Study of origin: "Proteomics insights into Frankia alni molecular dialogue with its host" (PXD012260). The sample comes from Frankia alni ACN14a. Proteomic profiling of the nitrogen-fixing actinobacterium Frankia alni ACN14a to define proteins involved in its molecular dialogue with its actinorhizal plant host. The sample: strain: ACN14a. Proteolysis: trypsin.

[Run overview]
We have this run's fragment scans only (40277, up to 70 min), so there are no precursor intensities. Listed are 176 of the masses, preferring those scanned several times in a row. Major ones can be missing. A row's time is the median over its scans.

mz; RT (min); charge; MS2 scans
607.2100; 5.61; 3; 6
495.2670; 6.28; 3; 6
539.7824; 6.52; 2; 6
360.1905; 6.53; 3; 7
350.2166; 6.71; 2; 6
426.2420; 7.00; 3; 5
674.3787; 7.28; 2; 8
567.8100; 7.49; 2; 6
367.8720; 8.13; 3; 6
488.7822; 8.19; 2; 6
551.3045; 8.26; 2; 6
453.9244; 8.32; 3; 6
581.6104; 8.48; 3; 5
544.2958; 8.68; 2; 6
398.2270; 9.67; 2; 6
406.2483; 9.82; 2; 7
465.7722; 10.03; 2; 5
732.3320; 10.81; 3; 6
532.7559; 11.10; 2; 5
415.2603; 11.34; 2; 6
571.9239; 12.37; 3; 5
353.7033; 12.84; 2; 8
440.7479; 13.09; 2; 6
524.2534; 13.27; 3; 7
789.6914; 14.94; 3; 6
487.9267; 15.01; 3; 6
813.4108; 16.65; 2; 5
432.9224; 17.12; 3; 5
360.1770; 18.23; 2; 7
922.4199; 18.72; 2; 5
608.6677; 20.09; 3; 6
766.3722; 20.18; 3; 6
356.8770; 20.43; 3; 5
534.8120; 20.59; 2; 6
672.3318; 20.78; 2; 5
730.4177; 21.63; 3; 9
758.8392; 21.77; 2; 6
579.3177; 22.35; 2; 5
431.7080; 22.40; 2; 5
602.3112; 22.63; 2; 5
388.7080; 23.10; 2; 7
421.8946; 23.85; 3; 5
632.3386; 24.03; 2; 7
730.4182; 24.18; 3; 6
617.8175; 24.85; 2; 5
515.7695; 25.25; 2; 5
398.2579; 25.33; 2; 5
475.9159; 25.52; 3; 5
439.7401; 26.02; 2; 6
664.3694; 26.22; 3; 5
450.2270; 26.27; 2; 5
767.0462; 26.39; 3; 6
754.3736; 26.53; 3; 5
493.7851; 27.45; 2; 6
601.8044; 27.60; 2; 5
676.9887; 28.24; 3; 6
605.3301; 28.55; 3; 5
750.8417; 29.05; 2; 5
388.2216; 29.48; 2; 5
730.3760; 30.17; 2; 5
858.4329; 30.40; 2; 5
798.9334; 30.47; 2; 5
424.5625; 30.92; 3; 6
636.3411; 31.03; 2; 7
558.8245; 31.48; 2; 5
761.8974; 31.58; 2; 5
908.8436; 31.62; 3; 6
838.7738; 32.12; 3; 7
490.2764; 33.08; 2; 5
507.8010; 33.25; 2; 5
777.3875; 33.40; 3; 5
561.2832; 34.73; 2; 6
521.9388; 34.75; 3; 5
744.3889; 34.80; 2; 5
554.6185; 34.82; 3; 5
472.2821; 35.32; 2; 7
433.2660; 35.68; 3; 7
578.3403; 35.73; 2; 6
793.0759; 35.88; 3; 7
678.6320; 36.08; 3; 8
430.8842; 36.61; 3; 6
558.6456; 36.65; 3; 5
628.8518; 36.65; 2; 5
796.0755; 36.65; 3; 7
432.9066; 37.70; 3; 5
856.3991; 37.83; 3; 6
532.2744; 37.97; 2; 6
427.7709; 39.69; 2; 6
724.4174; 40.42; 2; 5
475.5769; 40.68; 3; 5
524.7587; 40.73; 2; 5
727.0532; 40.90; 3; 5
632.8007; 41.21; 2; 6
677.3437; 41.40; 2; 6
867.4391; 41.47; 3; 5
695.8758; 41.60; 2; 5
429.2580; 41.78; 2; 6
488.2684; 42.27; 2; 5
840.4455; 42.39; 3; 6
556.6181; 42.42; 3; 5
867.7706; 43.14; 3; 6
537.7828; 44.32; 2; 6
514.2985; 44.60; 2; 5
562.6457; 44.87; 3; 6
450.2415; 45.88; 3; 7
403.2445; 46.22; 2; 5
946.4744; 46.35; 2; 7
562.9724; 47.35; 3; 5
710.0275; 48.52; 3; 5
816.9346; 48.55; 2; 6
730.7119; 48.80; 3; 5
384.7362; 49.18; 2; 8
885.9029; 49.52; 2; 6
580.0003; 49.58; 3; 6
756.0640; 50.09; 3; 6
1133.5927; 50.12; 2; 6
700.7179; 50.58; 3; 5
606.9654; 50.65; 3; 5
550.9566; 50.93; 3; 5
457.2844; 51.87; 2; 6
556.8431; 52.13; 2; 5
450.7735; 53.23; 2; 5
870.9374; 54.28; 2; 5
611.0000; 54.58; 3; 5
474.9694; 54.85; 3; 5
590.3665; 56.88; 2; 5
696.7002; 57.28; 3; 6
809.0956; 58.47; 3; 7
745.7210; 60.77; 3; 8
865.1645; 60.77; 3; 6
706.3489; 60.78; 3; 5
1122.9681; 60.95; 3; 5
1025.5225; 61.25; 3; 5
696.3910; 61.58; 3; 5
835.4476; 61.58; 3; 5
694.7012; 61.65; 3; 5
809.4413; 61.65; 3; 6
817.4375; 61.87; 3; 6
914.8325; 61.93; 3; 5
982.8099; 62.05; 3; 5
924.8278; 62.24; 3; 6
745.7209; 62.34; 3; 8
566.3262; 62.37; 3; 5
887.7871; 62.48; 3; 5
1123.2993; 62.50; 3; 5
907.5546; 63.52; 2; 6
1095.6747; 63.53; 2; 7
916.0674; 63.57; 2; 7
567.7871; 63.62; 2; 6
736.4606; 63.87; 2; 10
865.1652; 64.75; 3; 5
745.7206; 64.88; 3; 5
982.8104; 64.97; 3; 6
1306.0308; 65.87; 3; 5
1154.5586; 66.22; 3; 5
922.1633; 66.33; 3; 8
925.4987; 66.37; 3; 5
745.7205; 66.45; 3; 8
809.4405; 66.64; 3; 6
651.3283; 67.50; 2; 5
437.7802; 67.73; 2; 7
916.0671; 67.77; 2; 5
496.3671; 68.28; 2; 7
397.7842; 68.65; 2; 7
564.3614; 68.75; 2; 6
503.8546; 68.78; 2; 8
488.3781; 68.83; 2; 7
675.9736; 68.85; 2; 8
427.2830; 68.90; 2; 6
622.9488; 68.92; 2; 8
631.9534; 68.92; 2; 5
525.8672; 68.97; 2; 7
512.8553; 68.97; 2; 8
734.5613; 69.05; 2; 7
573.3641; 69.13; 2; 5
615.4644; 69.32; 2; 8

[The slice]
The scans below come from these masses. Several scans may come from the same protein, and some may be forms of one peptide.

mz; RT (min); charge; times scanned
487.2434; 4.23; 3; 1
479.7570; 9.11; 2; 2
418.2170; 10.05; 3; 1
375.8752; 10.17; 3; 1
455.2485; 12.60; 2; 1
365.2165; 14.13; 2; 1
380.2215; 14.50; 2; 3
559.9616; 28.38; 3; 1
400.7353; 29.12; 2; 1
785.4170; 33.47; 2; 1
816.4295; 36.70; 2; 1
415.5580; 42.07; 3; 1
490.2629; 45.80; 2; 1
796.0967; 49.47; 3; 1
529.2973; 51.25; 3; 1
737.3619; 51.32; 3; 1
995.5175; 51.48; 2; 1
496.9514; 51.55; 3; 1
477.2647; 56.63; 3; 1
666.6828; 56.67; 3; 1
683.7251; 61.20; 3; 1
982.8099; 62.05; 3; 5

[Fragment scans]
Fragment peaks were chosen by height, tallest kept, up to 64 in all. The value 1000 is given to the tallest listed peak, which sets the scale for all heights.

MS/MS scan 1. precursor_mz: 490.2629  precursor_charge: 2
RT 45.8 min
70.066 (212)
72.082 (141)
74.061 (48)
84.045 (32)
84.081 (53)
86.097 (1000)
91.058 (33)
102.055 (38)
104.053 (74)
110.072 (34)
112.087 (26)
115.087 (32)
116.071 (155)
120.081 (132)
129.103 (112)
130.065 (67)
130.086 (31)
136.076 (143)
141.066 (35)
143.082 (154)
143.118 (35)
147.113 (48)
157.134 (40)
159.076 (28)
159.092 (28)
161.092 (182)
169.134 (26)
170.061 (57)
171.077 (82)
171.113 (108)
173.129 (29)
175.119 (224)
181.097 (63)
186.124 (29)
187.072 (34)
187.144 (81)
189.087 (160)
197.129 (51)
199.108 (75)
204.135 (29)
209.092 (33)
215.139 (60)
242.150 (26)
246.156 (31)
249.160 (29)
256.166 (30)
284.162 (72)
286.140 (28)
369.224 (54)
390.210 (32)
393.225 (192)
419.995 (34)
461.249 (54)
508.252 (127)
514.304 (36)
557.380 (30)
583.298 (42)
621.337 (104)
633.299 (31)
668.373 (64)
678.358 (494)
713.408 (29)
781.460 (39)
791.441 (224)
Peak annotations: 175.119 y1 +R, 246.156 y2 +A, 393.225 y3 +F, 508.252 y4 +D, 621.337 y5 +L, 678.358 y6 +G, 791.441 y7 +L, 189.087 b2 +ST, 171.077 b2-H2O, 284.162 b3-H2O, 161.092 a2, 143.118 LG-CO internal, 171.113 LG internal, 187.144 TL-CO internal, 197.129 TL-H2O internal, 215.139 TL internal, 286.140 GLD internal, 74.061 immonium T, 86.097 immonium L/I, 112.087 immonium R-NH3, 120.081 immonium F
ID: STLGLDFAR
Estimated confidence: 0.99
Alternative assignments: nothing close

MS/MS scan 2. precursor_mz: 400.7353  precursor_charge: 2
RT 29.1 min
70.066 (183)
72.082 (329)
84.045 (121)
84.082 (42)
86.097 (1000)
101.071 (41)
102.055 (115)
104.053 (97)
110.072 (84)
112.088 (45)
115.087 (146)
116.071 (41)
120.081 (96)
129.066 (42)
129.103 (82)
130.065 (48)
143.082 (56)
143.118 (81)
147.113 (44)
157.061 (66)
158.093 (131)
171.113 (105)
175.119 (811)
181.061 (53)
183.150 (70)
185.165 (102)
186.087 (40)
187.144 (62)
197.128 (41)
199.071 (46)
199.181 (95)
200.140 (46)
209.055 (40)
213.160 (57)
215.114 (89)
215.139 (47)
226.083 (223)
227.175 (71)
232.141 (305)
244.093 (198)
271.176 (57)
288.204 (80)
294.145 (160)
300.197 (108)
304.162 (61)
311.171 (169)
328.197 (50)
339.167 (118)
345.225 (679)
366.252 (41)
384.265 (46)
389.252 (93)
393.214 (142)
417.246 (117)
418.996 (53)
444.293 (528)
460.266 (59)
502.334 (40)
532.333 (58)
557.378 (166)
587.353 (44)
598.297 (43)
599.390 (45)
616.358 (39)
Peak annotations: 175.119 y1 +R, 232.141 y2 +G, 345.225 y3 +L, 444.293 y4 +V, 557.378 y5 +I, 244.093 b2 +EN, 158.093 y1-NH3, 215.114 y2-NH3, 328.197 y3-NH3, 226.083 b2-H2O, 339.167 b3-H2O, 102.055 a1, 143.118 LG-CO internal, 171.113 LG internal, 185.165 IV-CO internal, 213.160 IV internal, 72.082 immonium V, 84.045 immonium E-H2O, 86.097 immonium L/I, 112.088 immonium R-NH3
ID: ENIVLGR
Estimated confidence: 0.90
Alternative assignments: ENLVVAR - 0.05

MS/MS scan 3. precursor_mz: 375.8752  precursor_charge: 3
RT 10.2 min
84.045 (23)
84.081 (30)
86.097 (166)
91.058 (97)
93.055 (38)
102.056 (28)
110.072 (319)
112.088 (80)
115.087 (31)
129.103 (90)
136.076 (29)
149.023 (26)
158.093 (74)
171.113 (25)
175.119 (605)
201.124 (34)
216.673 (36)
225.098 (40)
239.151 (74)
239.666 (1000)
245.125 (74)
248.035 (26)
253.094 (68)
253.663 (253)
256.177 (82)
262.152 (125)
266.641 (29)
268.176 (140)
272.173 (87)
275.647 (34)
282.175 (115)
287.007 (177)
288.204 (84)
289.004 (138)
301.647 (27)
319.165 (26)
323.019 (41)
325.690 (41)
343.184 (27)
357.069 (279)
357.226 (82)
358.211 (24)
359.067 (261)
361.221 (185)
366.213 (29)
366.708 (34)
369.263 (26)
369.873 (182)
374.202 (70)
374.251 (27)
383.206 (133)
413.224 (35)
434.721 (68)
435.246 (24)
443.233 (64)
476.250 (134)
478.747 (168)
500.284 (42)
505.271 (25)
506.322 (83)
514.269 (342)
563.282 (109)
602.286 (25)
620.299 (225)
Peak annotations: 175.119 y1 +R, 262.152 y2 +S, 361.221 y3 +V, 476.250 y4 +D, 563.282 y5 +S, 620.299 y6 +G, 256.177 b2 +VR, 369.263 b3 +L, 506.322 b4 +H, 253.663 b4^2+, 282.175 b5^2+ +G, 325.690 b6^2+ +S, 383.206 b7^2+ +D, 158.093 y1-NH3, 245.125 y2-NH3, 602.286 y6-H2O, 301.647 y6-H2O^2+, 505.271 y9-NH3^2+, 239.151 b2-NH3, 374.202 b7-H2O^2+, 369.873 prec-H2O^3+, 86.097 immonium L/I, 110.072 immonium H, 112.088 immonium R-NH3
ID: VRLHGSDVSR
Estimated confidence: 0.99
Alternative assignments: nothing close

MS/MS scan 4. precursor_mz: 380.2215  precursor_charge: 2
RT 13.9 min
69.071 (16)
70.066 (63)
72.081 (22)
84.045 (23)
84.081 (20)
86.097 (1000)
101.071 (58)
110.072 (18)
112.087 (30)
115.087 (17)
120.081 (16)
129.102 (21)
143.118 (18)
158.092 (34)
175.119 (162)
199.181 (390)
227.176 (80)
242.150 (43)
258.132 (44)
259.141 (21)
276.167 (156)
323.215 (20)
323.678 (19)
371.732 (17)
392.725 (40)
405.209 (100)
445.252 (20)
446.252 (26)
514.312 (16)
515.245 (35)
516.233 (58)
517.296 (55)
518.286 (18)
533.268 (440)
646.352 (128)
Peak annotations: 175.119 y1 +R, 533.268 y5, 646.352 y6 +L, 323.678 y6^2+, 227.176 b2 +LL, 158.092 y1-NH3, 258.132 y5-H2O^2+, 199.181 a2, 84.045 immonium E-H2O, 86.097 immonium L/I, 112.087 immonium R-NH3
ID: LLSAEAR
Estimated confidence: 0.70
Alternative assignments: nothing close

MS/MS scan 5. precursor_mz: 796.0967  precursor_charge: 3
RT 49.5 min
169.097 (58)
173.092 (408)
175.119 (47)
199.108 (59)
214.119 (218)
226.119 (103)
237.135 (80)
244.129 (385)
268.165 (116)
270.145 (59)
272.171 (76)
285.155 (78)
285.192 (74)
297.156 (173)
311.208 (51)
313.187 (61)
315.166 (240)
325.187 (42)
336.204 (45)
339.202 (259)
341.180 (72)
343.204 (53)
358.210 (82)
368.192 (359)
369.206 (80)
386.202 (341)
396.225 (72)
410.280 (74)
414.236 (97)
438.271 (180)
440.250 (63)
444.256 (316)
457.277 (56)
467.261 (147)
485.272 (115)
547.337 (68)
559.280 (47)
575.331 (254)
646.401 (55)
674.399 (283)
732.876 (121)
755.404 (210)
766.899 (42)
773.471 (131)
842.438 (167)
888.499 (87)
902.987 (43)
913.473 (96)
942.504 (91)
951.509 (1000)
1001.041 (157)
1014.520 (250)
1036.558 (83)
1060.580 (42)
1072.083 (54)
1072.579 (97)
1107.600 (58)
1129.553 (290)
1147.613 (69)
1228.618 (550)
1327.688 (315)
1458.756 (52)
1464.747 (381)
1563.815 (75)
Peak annotations: 175.119 y1 +R, 272.171 y2 +P, 444.256 y4 +TA, 559.280 y5 +D, 755.404 y7 +PV, 842.438 y8 +S, 913.473 y9 +A, 1014.520 y10 +T, 1129.553 y11 +D, 1228.618 y12 +V, 1327.688 y13 +V, 1464.747 y14 +H, 732.876 y14^2+, 1563.815 y15 +V, 902.987 y18^2+ +GLA, 951.509 y19^2+ +P, 1001.041 y20^2+ +V, 1036.558 y21^2+ +A, 1072.083 y22^2+ +A, 1107.600 y23^2+ +A, 173.092 b2 +TA, 244.129 b3 +A, 315.166 b4 +A, 386.202 b5 +A, 485.272 b6 +V, 214.119 y4-NH3^2+, 942.504 y19-H2O^2+, 226.119 b3-H2O, 297.156 b4-H2O, 368.192 b5-H2O, 467.261 b6-H2O, 358.210 a5, 457.277 a6, 169.097 AP internal, 237.135 VH internal, 268.165 AVP internal, 270.145 TAP internal, 285.155 AAAA internal, 313.187 AAAV internal, 325.187 AVPG internal, 336.204 VHV internal, 339.202 AAVP internal, 438.271 PGLAV internal, 575.331 PGLAVH internal, 1072.579 y22^2+ isotope
ID: TAAAAVPGLAVHVVDTASPVDTAPR
Estimated confidence: 0.99
Alternative assignments: nothing close

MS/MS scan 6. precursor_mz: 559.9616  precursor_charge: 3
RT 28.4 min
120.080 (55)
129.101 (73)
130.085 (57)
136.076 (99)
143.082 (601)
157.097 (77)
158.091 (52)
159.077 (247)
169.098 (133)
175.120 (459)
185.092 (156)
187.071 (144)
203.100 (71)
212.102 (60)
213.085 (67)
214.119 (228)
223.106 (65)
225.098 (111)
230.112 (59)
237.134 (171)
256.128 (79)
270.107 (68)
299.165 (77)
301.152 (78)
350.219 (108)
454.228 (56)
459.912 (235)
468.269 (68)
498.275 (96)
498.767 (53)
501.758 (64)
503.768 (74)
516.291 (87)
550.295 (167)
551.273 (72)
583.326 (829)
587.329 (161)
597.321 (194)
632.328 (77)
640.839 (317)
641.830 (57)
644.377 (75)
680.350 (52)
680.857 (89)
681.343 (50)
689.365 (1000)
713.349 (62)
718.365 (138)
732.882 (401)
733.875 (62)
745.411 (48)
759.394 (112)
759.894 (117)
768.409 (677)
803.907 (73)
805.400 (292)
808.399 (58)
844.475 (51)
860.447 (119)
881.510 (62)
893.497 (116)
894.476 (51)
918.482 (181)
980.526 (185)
Peak annotations: 175.120 y1 +R, 597.321 y4 +EHR, 299.165 y4^2+, 498.275 y8^2+, 583.326 y10^2+ +GL, 640.839 y11^2+ +D, 689.365 y12^2+ +P, 732.882 y13^2+ +S, 143.082 b2 +AA, 214.119 b3 +A, 301.152 b4 +S, 158.091 y1-NH3, 808.399 y6-NH3, 632.328 y11-NH3^2+, 680.857 y12-NH3^2+, 759.394 y14-H2O^2+, 759.894 y14-NH3^2+, 157.097 SP-CO internal, 159.077 AS internal, 185.092 SP internal, 212.102 AAS-H2O internal, 213.085 PD internal, 230.112 AAS internal, 256.128 ASP internal, 270.107 PDG internal, 454.228 PDGLA internal
ID: AAASPDGLAVIDEHRR
Estimated confidence: 0.99
Alternative assignments: nothing close

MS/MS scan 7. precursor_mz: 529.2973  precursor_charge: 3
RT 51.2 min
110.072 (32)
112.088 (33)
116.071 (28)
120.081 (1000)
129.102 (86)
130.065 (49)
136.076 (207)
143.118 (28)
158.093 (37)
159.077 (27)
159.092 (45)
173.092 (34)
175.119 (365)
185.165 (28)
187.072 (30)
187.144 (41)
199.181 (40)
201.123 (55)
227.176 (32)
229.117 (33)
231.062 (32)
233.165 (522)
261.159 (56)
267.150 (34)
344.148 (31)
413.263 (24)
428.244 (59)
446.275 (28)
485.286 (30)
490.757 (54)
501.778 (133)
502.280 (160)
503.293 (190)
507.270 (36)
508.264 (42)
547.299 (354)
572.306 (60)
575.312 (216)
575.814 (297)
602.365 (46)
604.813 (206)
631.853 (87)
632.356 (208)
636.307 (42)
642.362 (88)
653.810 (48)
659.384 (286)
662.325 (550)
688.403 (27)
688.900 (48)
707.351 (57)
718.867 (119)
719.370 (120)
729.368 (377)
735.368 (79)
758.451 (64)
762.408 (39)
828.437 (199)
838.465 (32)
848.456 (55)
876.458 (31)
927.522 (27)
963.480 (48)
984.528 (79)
Peak annotations: 175.119 y1 +R, 446.275 y4 +TAV, 503.293 y5 +G, 602.365 y6 +V, 659.384 y7 +G, 758.451 y8 +V, 729.368 b6, 828.437 b7 +V, 984.528 b9 +VG, 158.093 y1-NH3, 485.286 y5-H2O, 642.362 y7-NH3, 112.088 immonium R-NH3, 159.092 immonium W
ID: RLSWADVVGVGTAVR
Estimated confidence: 0.99
Alternative assignments: nothing close

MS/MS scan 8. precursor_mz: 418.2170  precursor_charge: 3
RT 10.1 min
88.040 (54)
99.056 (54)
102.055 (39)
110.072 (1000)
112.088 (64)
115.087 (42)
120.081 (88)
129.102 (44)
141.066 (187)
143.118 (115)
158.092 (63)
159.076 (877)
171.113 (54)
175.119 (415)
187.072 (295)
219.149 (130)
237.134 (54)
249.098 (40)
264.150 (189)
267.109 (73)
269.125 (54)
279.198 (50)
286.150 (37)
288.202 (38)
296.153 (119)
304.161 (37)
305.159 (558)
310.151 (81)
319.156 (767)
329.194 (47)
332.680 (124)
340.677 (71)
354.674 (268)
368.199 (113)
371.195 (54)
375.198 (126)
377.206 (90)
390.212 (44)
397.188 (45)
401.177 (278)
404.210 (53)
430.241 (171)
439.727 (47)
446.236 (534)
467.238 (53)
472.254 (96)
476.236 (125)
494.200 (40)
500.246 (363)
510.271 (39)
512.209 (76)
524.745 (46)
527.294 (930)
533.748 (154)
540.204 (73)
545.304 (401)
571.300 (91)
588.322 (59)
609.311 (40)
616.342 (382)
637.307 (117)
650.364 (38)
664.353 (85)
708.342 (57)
Peak annotations: 175.119 y1 +R, 304.161 y2 +E, 375.198 y3 +A, 446.236 y4 +A, 545.304 y5 +V, 616.342 y6 +A, 377.206 y7^2+ +H, 286.150 b2 +ER, 401.177 b3 +D, 500.246 b4 +V, 637.307 b5 +H, 319.156 b5^2+, 708.342 b6 +A, 354.674 b6^2+, 404.210 b7^2+ +V, 439.727 b8^2+ +A, 158.092 y1-NH3, 527.294 y5-H2O, 264.150 y5-H2O^2+, 368.199 y7-H2O^2+, 269.125 b2-NH3, 310.151 b5-H2O^2+, 102.055 a1, 472.254 a4, 609.311 a5, 143.118 AV-CO internal, 171.113 AV internal, 237.134 VH internal, 371.195 VAAE internal, 88.040 immonium D, 110.072 immonium H, 112.088 immonium R-NH3
ID: ERDVHAVAAER
Estimated confidence: 0.98
Alternative assignments: nothing close

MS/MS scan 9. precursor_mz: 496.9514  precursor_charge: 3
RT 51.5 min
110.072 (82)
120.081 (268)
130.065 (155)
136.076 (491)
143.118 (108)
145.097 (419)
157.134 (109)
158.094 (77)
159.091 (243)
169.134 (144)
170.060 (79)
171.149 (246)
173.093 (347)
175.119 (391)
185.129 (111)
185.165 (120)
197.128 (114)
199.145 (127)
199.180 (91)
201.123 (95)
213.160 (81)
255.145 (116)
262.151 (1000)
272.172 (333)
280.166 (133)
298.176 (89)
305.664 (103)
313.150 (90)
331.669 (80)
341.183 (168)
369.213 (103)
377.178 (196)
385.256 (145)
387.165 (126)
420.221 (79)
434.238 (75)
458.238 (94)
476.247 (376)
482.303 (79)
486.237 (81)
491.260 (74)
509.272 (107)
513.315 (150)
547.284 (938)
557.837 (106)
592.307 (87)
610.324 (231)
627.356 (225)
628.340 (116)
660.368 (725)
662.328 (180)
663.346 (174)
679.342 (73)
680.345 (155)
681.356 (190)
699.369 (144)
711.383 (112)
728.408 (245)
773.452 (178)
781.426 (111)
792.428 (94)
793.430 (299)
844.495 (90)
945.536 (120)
Peak annotations: 175.119 y1 +R, 699.369 b7, 158.094 y1-NH3, 681.356 b7-H2O, 120.081 immonium F
ID: QAGSELLLVPSAFR selected as M+1
Estimated confidence: 0.30
Alternative assignments: LTTLDALVDTALSR - 0.10

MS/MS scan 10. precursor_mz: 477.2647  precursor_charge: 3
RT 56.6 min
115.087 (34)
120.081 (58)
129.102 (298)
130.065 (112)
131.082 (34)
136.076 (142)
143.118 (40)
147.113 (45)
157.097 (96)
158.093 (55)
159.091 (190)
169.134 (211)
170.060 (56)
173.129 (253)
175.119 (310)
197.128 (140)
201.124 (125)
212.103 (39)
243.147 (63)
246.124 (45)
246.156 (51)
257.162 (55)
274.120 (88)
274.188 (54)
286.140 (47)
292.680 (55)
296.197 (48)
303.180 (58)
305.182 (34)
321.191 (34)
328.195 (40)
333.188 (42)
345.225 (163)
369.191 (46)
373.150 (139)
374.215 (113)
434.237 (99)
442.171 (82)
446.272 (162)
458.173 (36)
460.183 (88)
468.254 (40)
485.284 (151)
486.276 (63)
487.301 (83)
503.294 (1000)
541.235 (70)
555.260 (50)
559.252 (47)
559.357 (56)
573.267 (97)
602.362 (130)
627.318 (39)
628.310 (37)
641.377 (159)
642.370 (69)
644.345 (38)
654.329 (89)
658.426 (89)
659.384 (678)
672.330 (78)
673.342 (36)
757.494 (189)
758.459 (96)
Compared with scan 7, this peptide measures about 156.10 Da lighter. Shared peaks include that scan's y1, y4, y5, y6, y7 and y8. Moved by the same mass: that scan's b6 to 573.267 (b5 here), b7 to 672.330 (b6 here).
Peak annotations: 175.119 y1 +R, 274.188 y2 +V, 345.225 y3 +A, 446.272 y4 +T, 503.294 y5 +G, 602.362 y6 +V, 659.384 y7 +G, 758.459 y8 +V, 201.124 b2 +LS, 573.267 b5 +WAD, 672.330 b6 +V, 158.093 y1-NH3, 257.162 y2-NH3, 328.195 y3-NH3, 485.284 y5-H2O, 243.147 y5-H2O^2+, 292.680 y6-H2O^2+, 641.377 y7-H2O, 321.191 y7-H2O^2+, 369.191 b3-H2O, 555.260 b5-H2O, 654.329 b6-H2O, 173.129 a2, 644.345 a6, 129.102 VG-CO internal, 157.097 VG internal, 246.124 SW-CO internal, 274.120 SW internal, 286.140 ADV internal, 373.150 WAD internal, 460.183 SWAD internal, 159.091 immonium W
ID: LSWADVVGVGTAVR
Estimated confidence: 0.99
Alternative assignments: nothing close

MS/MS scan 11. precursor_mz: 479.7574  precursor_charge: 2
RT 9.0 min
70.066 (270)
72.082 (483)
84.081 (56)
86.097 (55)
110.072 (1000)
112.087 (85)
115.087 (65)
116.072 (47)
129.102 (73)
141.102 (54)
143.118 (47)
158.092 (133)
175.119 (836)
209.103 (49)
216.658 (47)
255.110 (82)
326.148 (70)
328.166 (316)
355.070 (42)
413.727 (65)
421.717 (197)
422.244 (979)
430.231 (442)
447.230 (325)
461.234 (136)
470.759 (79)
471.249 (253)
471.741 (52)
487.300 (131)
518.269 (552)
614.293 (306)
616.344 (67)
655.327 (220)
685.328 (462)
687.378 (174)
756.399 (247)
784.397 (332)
Peak annotations: 175.119 y1 +R, 487.300 y5, 616.344 y6 +E, 687.378 y7 +A, 422.244 y8^2+ +R, 614.293 b6, 685.328 b7 +A, 784.397 b8 +V, 158.092 y1-NH3, 413.727 y8-NH3^2+, 255.110 b2-NH3, 326.148 b3-NH3, 756.399 a8, 471.249 prec-NH3^2+, 72.082 immonium V, 112.087 immonium R-NH3
ID: DRAEAAAVR
Estimated confidence: 0.99
Alternative assignments: nothing close

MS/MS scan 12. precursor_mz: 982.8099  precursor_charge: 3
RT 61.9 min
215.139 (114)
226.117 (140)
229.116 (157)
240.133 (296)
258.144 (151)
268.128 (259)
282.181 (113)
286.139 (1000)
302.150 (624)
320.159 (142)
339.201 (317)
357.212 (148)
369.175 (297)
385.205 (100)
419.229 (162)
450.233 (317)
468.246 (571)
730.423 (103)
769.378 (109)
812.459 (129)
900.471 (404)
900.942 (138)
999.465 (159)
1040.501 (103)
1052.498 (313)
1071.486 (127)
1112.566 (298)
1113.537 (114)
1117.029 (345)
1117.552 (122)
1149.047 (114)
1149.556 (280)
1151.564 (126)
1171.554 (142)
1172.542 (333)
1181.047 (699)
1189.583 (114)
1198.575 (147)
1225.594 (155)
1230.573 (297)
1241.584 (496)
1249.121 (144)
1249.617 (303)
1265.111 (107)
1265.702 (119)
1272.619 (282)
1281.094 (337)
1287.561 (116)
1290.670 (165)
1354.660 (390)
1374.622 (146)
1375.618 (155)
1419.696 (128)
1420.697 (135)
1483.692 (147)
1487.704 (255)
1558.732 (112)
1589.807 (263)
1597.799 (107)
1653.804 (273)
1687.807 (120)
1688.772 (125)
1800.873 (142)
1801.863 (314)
Peak annotations: no assignments
ID: none found

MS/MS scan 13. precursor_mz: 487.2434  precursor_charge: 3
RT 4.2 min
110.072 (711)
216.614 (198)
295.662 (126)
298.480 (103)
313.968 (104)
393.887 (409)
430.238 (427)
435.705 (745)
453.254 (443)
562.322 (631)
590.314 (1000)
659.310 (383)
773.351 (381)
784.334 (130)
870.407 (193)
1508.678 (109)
Peak annotations: 430.238 y4, 659.310 y6 +ND, 773.351 y7 +N, 870.407 y8 +P, 435.705 y8^2+, 453.254 b5, 590.314 b6 +H, 295.662 b6^2+, 562.322 a6, 110.072 immonium H
ID: RPGAAHPNNDSRPA
Estimated confidence: 0.90
Alternative assignments: nothing close

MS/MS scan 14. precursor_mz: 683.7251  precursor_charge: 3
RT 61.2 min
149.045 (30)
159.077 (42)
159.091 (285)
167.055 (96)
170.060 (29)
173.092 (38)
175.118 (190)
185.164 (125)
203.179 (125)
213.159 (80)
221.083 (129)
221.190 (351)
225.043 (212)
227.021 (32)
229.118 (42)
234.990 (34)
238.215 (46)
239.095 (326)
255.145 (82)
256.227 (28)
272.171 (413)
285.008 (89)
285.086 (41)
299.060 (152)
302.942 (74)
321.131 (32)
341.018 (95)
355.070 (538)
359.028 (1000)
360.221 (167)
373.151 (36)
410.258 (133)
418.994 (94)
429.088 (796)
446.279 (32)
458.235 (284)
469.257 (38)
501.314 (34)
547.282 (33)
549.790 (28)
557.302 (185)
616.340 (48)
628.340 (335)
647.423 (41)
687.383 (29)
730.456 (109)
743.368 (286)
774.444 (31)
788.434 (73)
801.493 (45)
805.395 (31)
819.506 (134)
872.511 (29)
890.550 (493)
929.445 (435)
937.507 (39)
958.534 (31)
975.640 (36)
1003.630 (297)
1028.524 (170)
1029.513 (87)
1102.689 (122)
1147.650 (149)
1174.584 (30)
Peak annotations: no assignments
ID: no confident match

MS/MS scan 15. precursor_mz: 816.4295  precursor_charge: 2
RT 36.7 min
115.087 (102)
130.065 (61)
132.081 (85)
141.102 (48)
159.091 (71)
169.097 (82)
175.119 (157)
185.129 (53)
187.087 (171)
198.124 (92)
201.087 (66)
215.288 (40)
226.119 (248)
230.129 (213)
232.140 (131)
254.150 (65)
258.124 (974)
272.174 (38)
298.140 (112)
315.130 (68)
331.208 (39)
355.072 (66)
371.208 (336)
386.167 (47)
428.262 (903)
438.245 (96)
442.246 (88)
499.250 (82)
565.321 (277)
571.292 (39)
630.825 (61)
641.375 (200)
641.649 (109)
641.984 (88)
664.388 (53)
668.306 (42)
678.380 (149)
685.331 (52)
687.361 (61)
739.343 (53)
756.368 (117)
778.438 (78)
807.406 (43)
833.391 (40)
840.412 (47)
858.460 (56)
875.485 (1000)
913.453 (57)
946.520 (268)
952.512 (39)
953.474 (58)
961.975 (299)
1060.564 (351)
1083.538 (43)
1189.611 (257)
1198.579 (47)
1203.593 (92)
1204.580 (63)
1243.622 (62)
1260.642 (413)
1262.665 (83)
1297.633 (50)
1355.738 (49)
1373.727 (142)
Peak annotations: no assignments
ID: no peptide assigned

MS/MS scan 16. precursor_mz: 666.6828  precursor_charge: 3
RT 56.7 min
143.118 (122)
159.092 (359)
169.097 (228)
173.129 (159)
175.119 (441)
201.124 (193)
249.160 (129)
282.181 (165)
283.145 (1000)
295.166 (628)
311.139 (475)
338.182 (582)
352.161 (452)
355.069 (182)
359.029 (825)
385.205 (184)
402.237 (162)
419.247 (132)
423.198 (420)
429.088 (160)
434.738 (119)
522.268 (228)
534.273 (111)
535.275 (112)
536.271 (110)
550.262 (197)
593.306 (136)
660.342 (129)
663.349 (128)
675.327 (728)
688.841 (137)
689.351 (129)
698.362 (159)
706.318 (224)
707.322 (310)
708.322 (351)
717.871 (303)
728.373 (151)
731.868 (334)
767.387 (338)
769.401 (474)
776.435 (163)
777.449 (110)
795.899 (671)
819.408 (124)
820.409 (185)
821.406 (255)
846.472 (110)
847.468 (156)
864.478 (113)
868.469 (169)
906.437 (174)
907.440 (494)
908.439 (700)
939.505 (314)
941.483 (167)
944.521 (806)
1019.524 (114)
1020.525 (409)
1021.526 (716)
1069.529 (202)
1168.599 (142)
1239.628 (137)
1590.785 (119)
Peak annotations: 295.166 y2 +YL, 352.161 b3 +DVH, 423.198 b4 +A, 522.268 b5 +V, 593.306 b6 +A, 675.327 b13^2+, 731.868 b14^2+ +L, 767.387 b15^2+ +A, 1590.785 b16 +G, 795.899 b16^2+
ID: DVHAVAAERLDDGLAGLYL
Estimated confidence: 0.99
Alternative assignments: nothing close
Probable co-eluting peptide: LHSGGVFAVALPAILPDYR/3 at m/z 666.04, with 175.119 y1, 338.182 b3, 550.262 y4, 663.349 y5, 698.362 b7, 769.401 b8, 776.435 y6, 847.468 y7, 868.469 b9, 939.505 b10, 944.521 y8

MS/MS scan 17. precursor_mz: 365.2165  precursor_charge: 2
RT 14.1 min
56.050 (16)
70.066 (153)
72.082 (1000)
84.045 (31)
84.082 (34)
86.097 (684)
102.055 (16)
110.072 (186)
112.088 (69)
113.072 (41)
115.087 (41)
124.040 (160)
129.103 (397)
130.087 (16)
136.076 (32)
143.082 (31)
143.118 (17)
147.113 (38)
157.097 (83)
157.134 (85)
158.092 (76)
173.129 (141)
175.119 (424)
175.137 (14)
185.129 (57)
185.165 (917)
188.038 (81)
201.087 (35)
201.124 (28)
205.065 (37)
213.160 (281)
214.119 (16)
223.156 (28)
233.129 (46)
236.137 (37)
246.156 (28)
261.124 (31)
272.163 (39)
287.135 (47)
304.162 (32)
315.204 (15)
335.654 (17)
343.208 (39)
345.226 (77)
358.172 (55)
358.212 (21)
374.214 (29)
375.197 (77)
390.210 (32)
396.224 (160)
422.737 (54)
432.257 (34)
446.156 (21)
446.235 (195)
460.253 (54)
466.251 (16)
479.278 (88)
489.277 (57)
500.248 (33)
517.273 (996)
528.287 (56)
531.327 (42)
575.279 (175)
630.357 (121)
Peak annotations: 175.119 y1 +R, 304.162 y2 +E, 375.197 y3 +A, 446.235 y4 +A, 517.273 y5 +A, 630.357 y6 +L, 213.160 b2 +VL, 158.092 y1-NH3, 287.135 y2-NH3, 358.172 y3-NH3, 500.248 y5-NH3, 185.165 a2, 115.087 AA-CO internal, 143.082 AA internal, 157.134 LA-CO internal, 185.129 LA internal, 201.087 AE internal, 214.119 AAA internal, 72.082 immonium V, 84.045 immonium E-H2O, 86.097 immonium L/I, 102.055 immonium E, 112.088 immonium R-NH3
ID: VLAAAER
Estimated confidence: 0.85
Alternative assignments: VIAAAER - 0.15

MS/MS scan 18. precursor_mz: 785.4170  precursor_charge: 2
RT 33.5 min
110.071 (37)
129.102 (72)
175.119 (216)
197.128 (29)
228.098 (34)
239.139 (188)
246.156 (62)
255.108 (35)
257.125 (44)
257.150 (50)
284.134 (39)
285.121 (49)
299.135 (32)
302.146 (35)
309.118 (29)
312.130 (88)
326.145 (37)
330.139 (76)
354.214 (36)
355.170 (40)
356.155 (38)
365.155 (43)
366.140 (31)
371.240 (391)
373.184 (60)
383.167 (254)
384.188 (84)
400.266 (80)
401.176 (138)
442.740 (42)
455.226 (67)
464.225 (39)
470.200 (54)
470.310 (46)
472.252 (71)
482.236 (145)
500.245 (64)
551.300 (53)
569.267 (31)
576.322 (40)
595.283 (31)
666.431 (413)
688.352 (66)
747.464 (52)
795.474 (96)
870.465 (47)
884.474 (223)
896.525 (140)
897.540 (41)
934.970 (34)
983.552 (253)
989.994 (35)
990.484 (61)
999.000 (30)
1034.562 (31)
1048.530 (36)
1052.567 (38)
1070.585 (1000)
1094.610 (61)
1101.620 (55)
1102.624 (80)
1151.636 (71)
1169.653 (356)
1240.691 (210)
Peak annotations: 175.119 y1 +R, 371.240 y3 +PV, 470.310 y4 +V, 666.431 y6 +PV, 795.474 y7 +E, 896.525 y8 +T, 983.552 y9 +S, 1070.585 y10 +S, 1169.653 y11 +V, 1240.691 y12 +A, 330.139 b5, 401.176 b6 +A, 500.245 b7 +V, 354.214 y3-NH3, 1052.567 y10-H2O, 1151.636 y11-H2O, 576.322 y11-H2O^2+, 312.130 b5-H2O, 383.167 b6-H2O, 482.236 b7-H2O, 569.267 b8-H2O, 302.146 a5, 373.184 a6, 472.252 a7, 197.128 PV internal, 257.125 GGAA internal
ID: GSGGAAVSSTEPVVPVR
Estimated confidence: 0.99
Alternative assignments: nothing close

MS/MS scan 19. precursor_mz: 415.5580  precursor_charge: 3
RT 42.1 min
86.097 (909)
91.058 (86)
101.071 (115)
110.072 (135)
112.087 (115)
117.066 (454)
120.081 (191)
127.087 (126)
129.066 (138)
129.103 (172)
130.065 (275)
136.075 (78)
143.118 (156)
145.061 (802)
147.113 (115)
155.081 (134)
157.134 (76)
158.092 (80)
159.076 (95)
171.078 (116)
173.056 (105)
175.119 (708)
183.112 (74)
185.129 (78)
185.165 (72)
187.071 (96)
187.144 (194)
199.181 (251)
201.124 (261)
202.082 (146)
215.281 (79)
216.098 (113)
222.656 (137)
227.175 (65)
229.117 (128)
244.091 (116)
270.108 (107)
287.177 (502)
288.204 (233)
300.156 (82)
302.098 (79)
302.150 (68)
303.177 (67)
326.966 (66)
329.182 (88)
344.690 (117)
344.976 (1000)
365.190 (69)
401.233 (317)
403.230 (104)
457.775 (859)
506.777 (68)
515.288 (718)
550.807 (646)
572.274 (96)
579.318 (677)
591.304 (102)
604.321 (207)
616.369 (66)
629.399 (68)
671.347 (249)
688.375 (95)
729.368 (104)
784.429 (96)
Peak annotations: 175.119 y1 +R, 222.656 y3^2+ +LR, 287.177 y4^2+ +E, 688.375 y5 +D, 344.690 y5^2+, 401.233 y6^2+ +I, 457.775 y7^2+ +L, 515.288 y8^2+ +D, 550.807 y9^2+ +A, 579.318 y10^2+ +G, 145.061 b2 +SG, 216.098 b3 +A, 158.092 y1-NH3, 671.347 y5-NH3, 784.429 y6-NH3, 506.777 y8-NH3^2+, 117.066 a2, 101.071 GA-CO internal, 129.066 GA internal, 159.076 AD-CO internal, 187.071 AD internal, 199.181 LI-CO internal, 201.124 DL-CO internal, 227.175 LI internal, 229.117 DL internal, 244.091 GAD internal, 300.156 ADL internal, 86.097 immonium L/I, 112.087 immonium R-NH3
ID: SGADLIDELRR
Estimated confidence: 0.99
Alternative assignments: nothing close

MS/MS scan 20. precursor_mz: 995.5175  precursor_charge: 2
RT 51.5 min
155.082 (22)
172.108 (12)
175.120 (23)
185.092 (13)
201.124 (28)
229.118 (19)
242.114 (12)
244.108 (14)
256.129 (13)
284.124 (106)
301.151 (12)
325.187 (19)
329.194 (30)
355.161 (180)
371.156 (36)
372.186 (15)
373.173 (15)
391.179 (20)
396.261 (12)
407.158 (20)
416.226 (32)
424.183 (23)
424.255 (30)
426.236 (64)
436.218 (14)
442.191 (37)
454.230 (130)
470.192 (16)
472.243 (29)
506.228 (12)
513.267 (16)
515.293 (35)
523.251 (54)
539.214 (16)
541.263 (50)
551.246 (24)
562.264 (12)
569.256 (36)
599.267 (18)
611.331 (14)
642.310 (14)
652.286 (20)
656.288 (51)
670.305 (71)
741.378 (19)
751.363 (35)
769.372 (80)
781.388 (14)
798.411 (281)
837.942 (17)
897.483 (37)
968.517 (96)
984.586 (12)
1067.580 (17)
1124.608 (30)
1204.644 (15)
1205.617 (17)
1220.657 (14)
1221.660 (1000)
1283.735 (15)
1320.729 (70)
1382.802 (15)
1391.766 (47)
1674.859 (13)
Peak annotations: 175.120 y1 +R, 329.194 y3 +PG, 416.226 y4 +S, 515.293 y5 +V, 798.411 y8 +PGE, 897.483 y9 +V, 968.517 y10 +A, 1067.580 y11 +V, 1124.608 y12 +G, 1221.660 y13 +P, 611.331 y13^2+, 1320.729 y14 +V, 1391.766 y15 +A, 837.942 y18^2+ +PGE, 229.118 b2 +DI, 599.267 b6, 670.305 b7 +A, 769.372 b8 +V, 781.388 y8-NH3, 1204.644 y13-NH3, 751.363 b8-H2O, 201.124 a2, 642.310 a7, 741.378 a8, 155.082 PG internal, 185.092 SP internal, 242.114 SPG internal, 284.124 PGE internal, 325.187 AVPG internal, 355.161 PGEA internal, 371.156 SPGE internal, 373.173 GEVS internal, 424.255 PGVAV internal, 454.230 PGEAV internal
ID: DISPGEAVPGVAVPGEVSPGR
Estimated confidence: 0.95
Alternative assignments: nothing close

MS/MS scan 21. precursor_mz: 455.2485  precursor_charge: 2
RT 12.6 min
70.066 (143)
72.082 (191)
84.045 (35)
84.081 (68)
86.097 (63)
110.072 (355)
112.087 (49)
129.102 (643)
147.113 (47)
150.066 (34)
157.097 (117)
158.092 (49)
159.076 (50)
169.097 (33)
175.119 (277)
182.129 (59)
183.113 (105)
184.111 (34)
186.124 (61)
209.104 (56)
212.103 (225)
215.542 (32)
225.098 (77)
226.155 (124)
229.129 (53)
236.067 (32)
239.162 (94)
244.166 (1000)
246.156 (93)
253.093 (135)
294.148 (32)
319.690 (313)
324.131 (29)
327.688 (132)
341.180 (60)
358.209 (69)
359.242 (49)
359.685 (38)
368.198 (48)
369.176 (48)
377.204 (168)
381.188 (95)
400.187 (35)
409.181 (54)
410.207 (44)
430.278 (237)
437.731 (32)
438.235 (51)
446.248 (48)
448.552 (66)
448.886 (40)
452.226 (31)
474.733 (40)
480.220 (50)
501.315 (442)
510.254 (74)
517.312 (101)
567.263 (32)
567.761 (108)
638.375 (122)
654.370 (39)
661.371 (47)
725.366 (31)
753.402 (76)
Peak annotations: 175.119 y1 +R, 246.156 y2 +A, 359.242 y3 +L, 430.278 y4 +A, 501.315 y5 +A, 638.375 y6 +H, 319.690 y6^2+, 753.402 y7 +D, 377.204 y7^2+, 157.097 b2 +GV, 409.181 b4 +DH, 480.220 b5 +A, 158.092 y1-NH3, 229.129 y2-NH3, 129.102 a2, 381.188 a4, 452.226 a5, 446.248 prec-H2O^2+, 209.104 HA internal, 225.098 DH-CO internal, 253.093 DH internal, 324.131 DHA internal, 72.082 immonium V, 86.097 immonium L/I, 110.072 immonium H, 112.087 immonium R-NH3
ID: GVDHAALAR
Estimated confidence: 0.99
Alternative assignments: nothing close

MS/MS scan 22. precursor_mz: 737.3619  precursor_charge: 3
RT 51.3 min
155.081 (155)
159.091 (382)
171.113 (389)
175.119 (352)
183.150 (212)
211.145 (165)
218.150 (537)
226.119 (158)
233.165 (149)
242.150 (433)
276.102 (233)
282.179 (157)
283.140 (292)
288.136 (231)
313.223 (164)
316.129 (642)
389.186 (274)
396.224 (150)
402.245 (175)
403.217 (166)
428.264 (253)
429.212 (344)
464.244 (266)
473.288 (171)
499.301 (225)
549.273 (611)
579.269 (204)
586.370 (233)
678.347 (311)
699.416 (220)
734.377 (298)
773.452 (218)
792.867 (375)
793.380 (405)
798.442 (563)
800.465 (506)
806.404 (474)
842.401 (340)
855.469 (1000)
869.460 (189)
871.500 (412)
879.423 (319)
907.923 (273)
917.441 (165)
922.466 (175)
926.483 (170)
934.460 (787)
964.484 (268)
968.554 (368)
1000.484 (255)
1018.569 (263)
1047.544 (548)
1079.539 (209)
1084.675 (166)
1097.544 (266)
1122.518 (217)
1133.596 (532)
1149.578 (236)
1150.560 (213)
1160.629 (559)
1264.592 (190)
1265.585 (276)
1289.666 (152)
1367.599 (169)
Peak annotations: 218.150 y2 +AK, 1150.560 y11, 1265.585 y12 +D, 792.867 y15^2+ +GYV, 842.401 y16^2+ +V, 907.923 y17^2+ +M, 155.081 b2 +GP, 283.140 b3 +Q, 396.224 b4 +L
ID: GPQLMVGYVDAAADRDAFDAK
Estimated confidence: 0.90
Alternative assignments: nothing close
Probable co-eluting peptide: GRPTLSWAGSTQLGPDLAGAVR/3 at m/z 737.39, with 175.119 y1, 402.245 y4, 586.370 y6, 798.442 y8, 855.469 y9, 869.460 b8, 926.483 b9, 968.554 y10

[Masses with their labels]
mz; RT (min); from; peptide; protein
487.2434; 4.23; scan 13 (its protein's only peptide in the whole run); RPGAAHPNNDSRPA; Two-compnent system regulatory protein ( two-component system response regulator) (Q0RML2) (rests on one peptide)
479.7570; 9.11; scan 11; DRAEAAAVR; Long-chain-fatty-acid-CoA ligase (Q0RF46)
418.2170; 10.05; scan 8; ERDVHAVAAER; 10 kDa chaperonin (Q0RQI0)
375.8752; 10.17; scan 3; VRLHGSDVSR; Sulfate-transporting ATPase (Q0RKF5)
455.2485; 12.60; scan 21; GVDHAALAR; Long-chain-fatty-acid-CoA ligase (Q0RF46)
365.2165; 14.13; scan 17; VLAAAER; PPM-type phosphatase domain-containing protein (Q0RBZ2)
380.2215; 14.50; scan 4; LLSAEAR (uncertain); dnaB, if the peptide is right
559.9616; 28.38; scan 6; AAASPDGLAVIDEHRR; Long-chain-fatty-acid-CoA ligase (Q0RF46)
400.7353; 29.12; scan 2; ENIVLGR; Sulfate-transporting ATPase (Q0RKF5)
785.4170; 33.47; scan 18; GSGGAAVSSTEPVVPVR; Long-chain-fatty-acid-CoA ligase (Q0RF46)
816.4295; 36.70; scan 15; unknown; -
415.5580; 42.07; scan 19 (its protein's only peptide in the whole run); SGADLIDELRR; Two component system response regulator (Q0RSM0) (rests on one peptide)
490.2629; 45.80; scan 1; STLGLDFAR; dnaB
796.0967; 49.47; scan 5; TAAAAVPGLAVHVVDTASPVDTAPR; Long-chain-fatty-acid-CoA ligase (Q0RF46)
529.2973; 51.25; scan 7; RLSWADVVGVGTAVR; 10 kDa chaperonin (Q0RQI0)
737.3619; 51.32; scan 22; GPQLMVGYVDAAADRDAFDAK; Long-chain-fatty-acid-CoA ligase (Q0RF46)
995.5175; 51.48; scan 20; DISPGEAVPGVAVPGEVSPGR; Long-chain-fatty-acid-CoA ligase (Q0RF46)
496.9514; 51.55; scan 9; QAGSELLLVPSAFR selected as M+1 (only a guess); Long-chain-fatty-acid-CoA ligase (Q0RF46), if the peptide is right
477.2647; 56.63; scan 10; LSWADVVGVGTAVR; 10 kDa chaperonin (Q0RQI0)
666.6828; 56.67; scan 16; DVHAVAAERLDDGLAGLYL; 10 kDa chaperonin (Q0RQI0)
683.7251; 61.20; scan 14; unknown; -
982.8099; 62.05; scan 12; unknown; -

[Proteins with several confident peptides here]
- Scans 2 and 3: 2 peptides of Sulfate-transporting ATPase (FRAAL3359, Q0RKF5). These scans cover residues 751-760 and 788-794 of its 989 residues.
- Scans 5, 6, 11, 18, 20, 21 and 22: 7 peptides of Long-chain-fatty-acid-CoA ligase (FRAAL5272, Q0RF46). These scans cover residues 16-31, 40-48, 116-187 and 388-408 of its 535 residues. Scan 9 may belong here too.
- Scans 7, 8, 10 and 16: 4 peptides of 10 kDa chaperonin (FRAAL1538, Q0RQI0). These scans cover residues 66-80 and 110-130 of its 130 residues.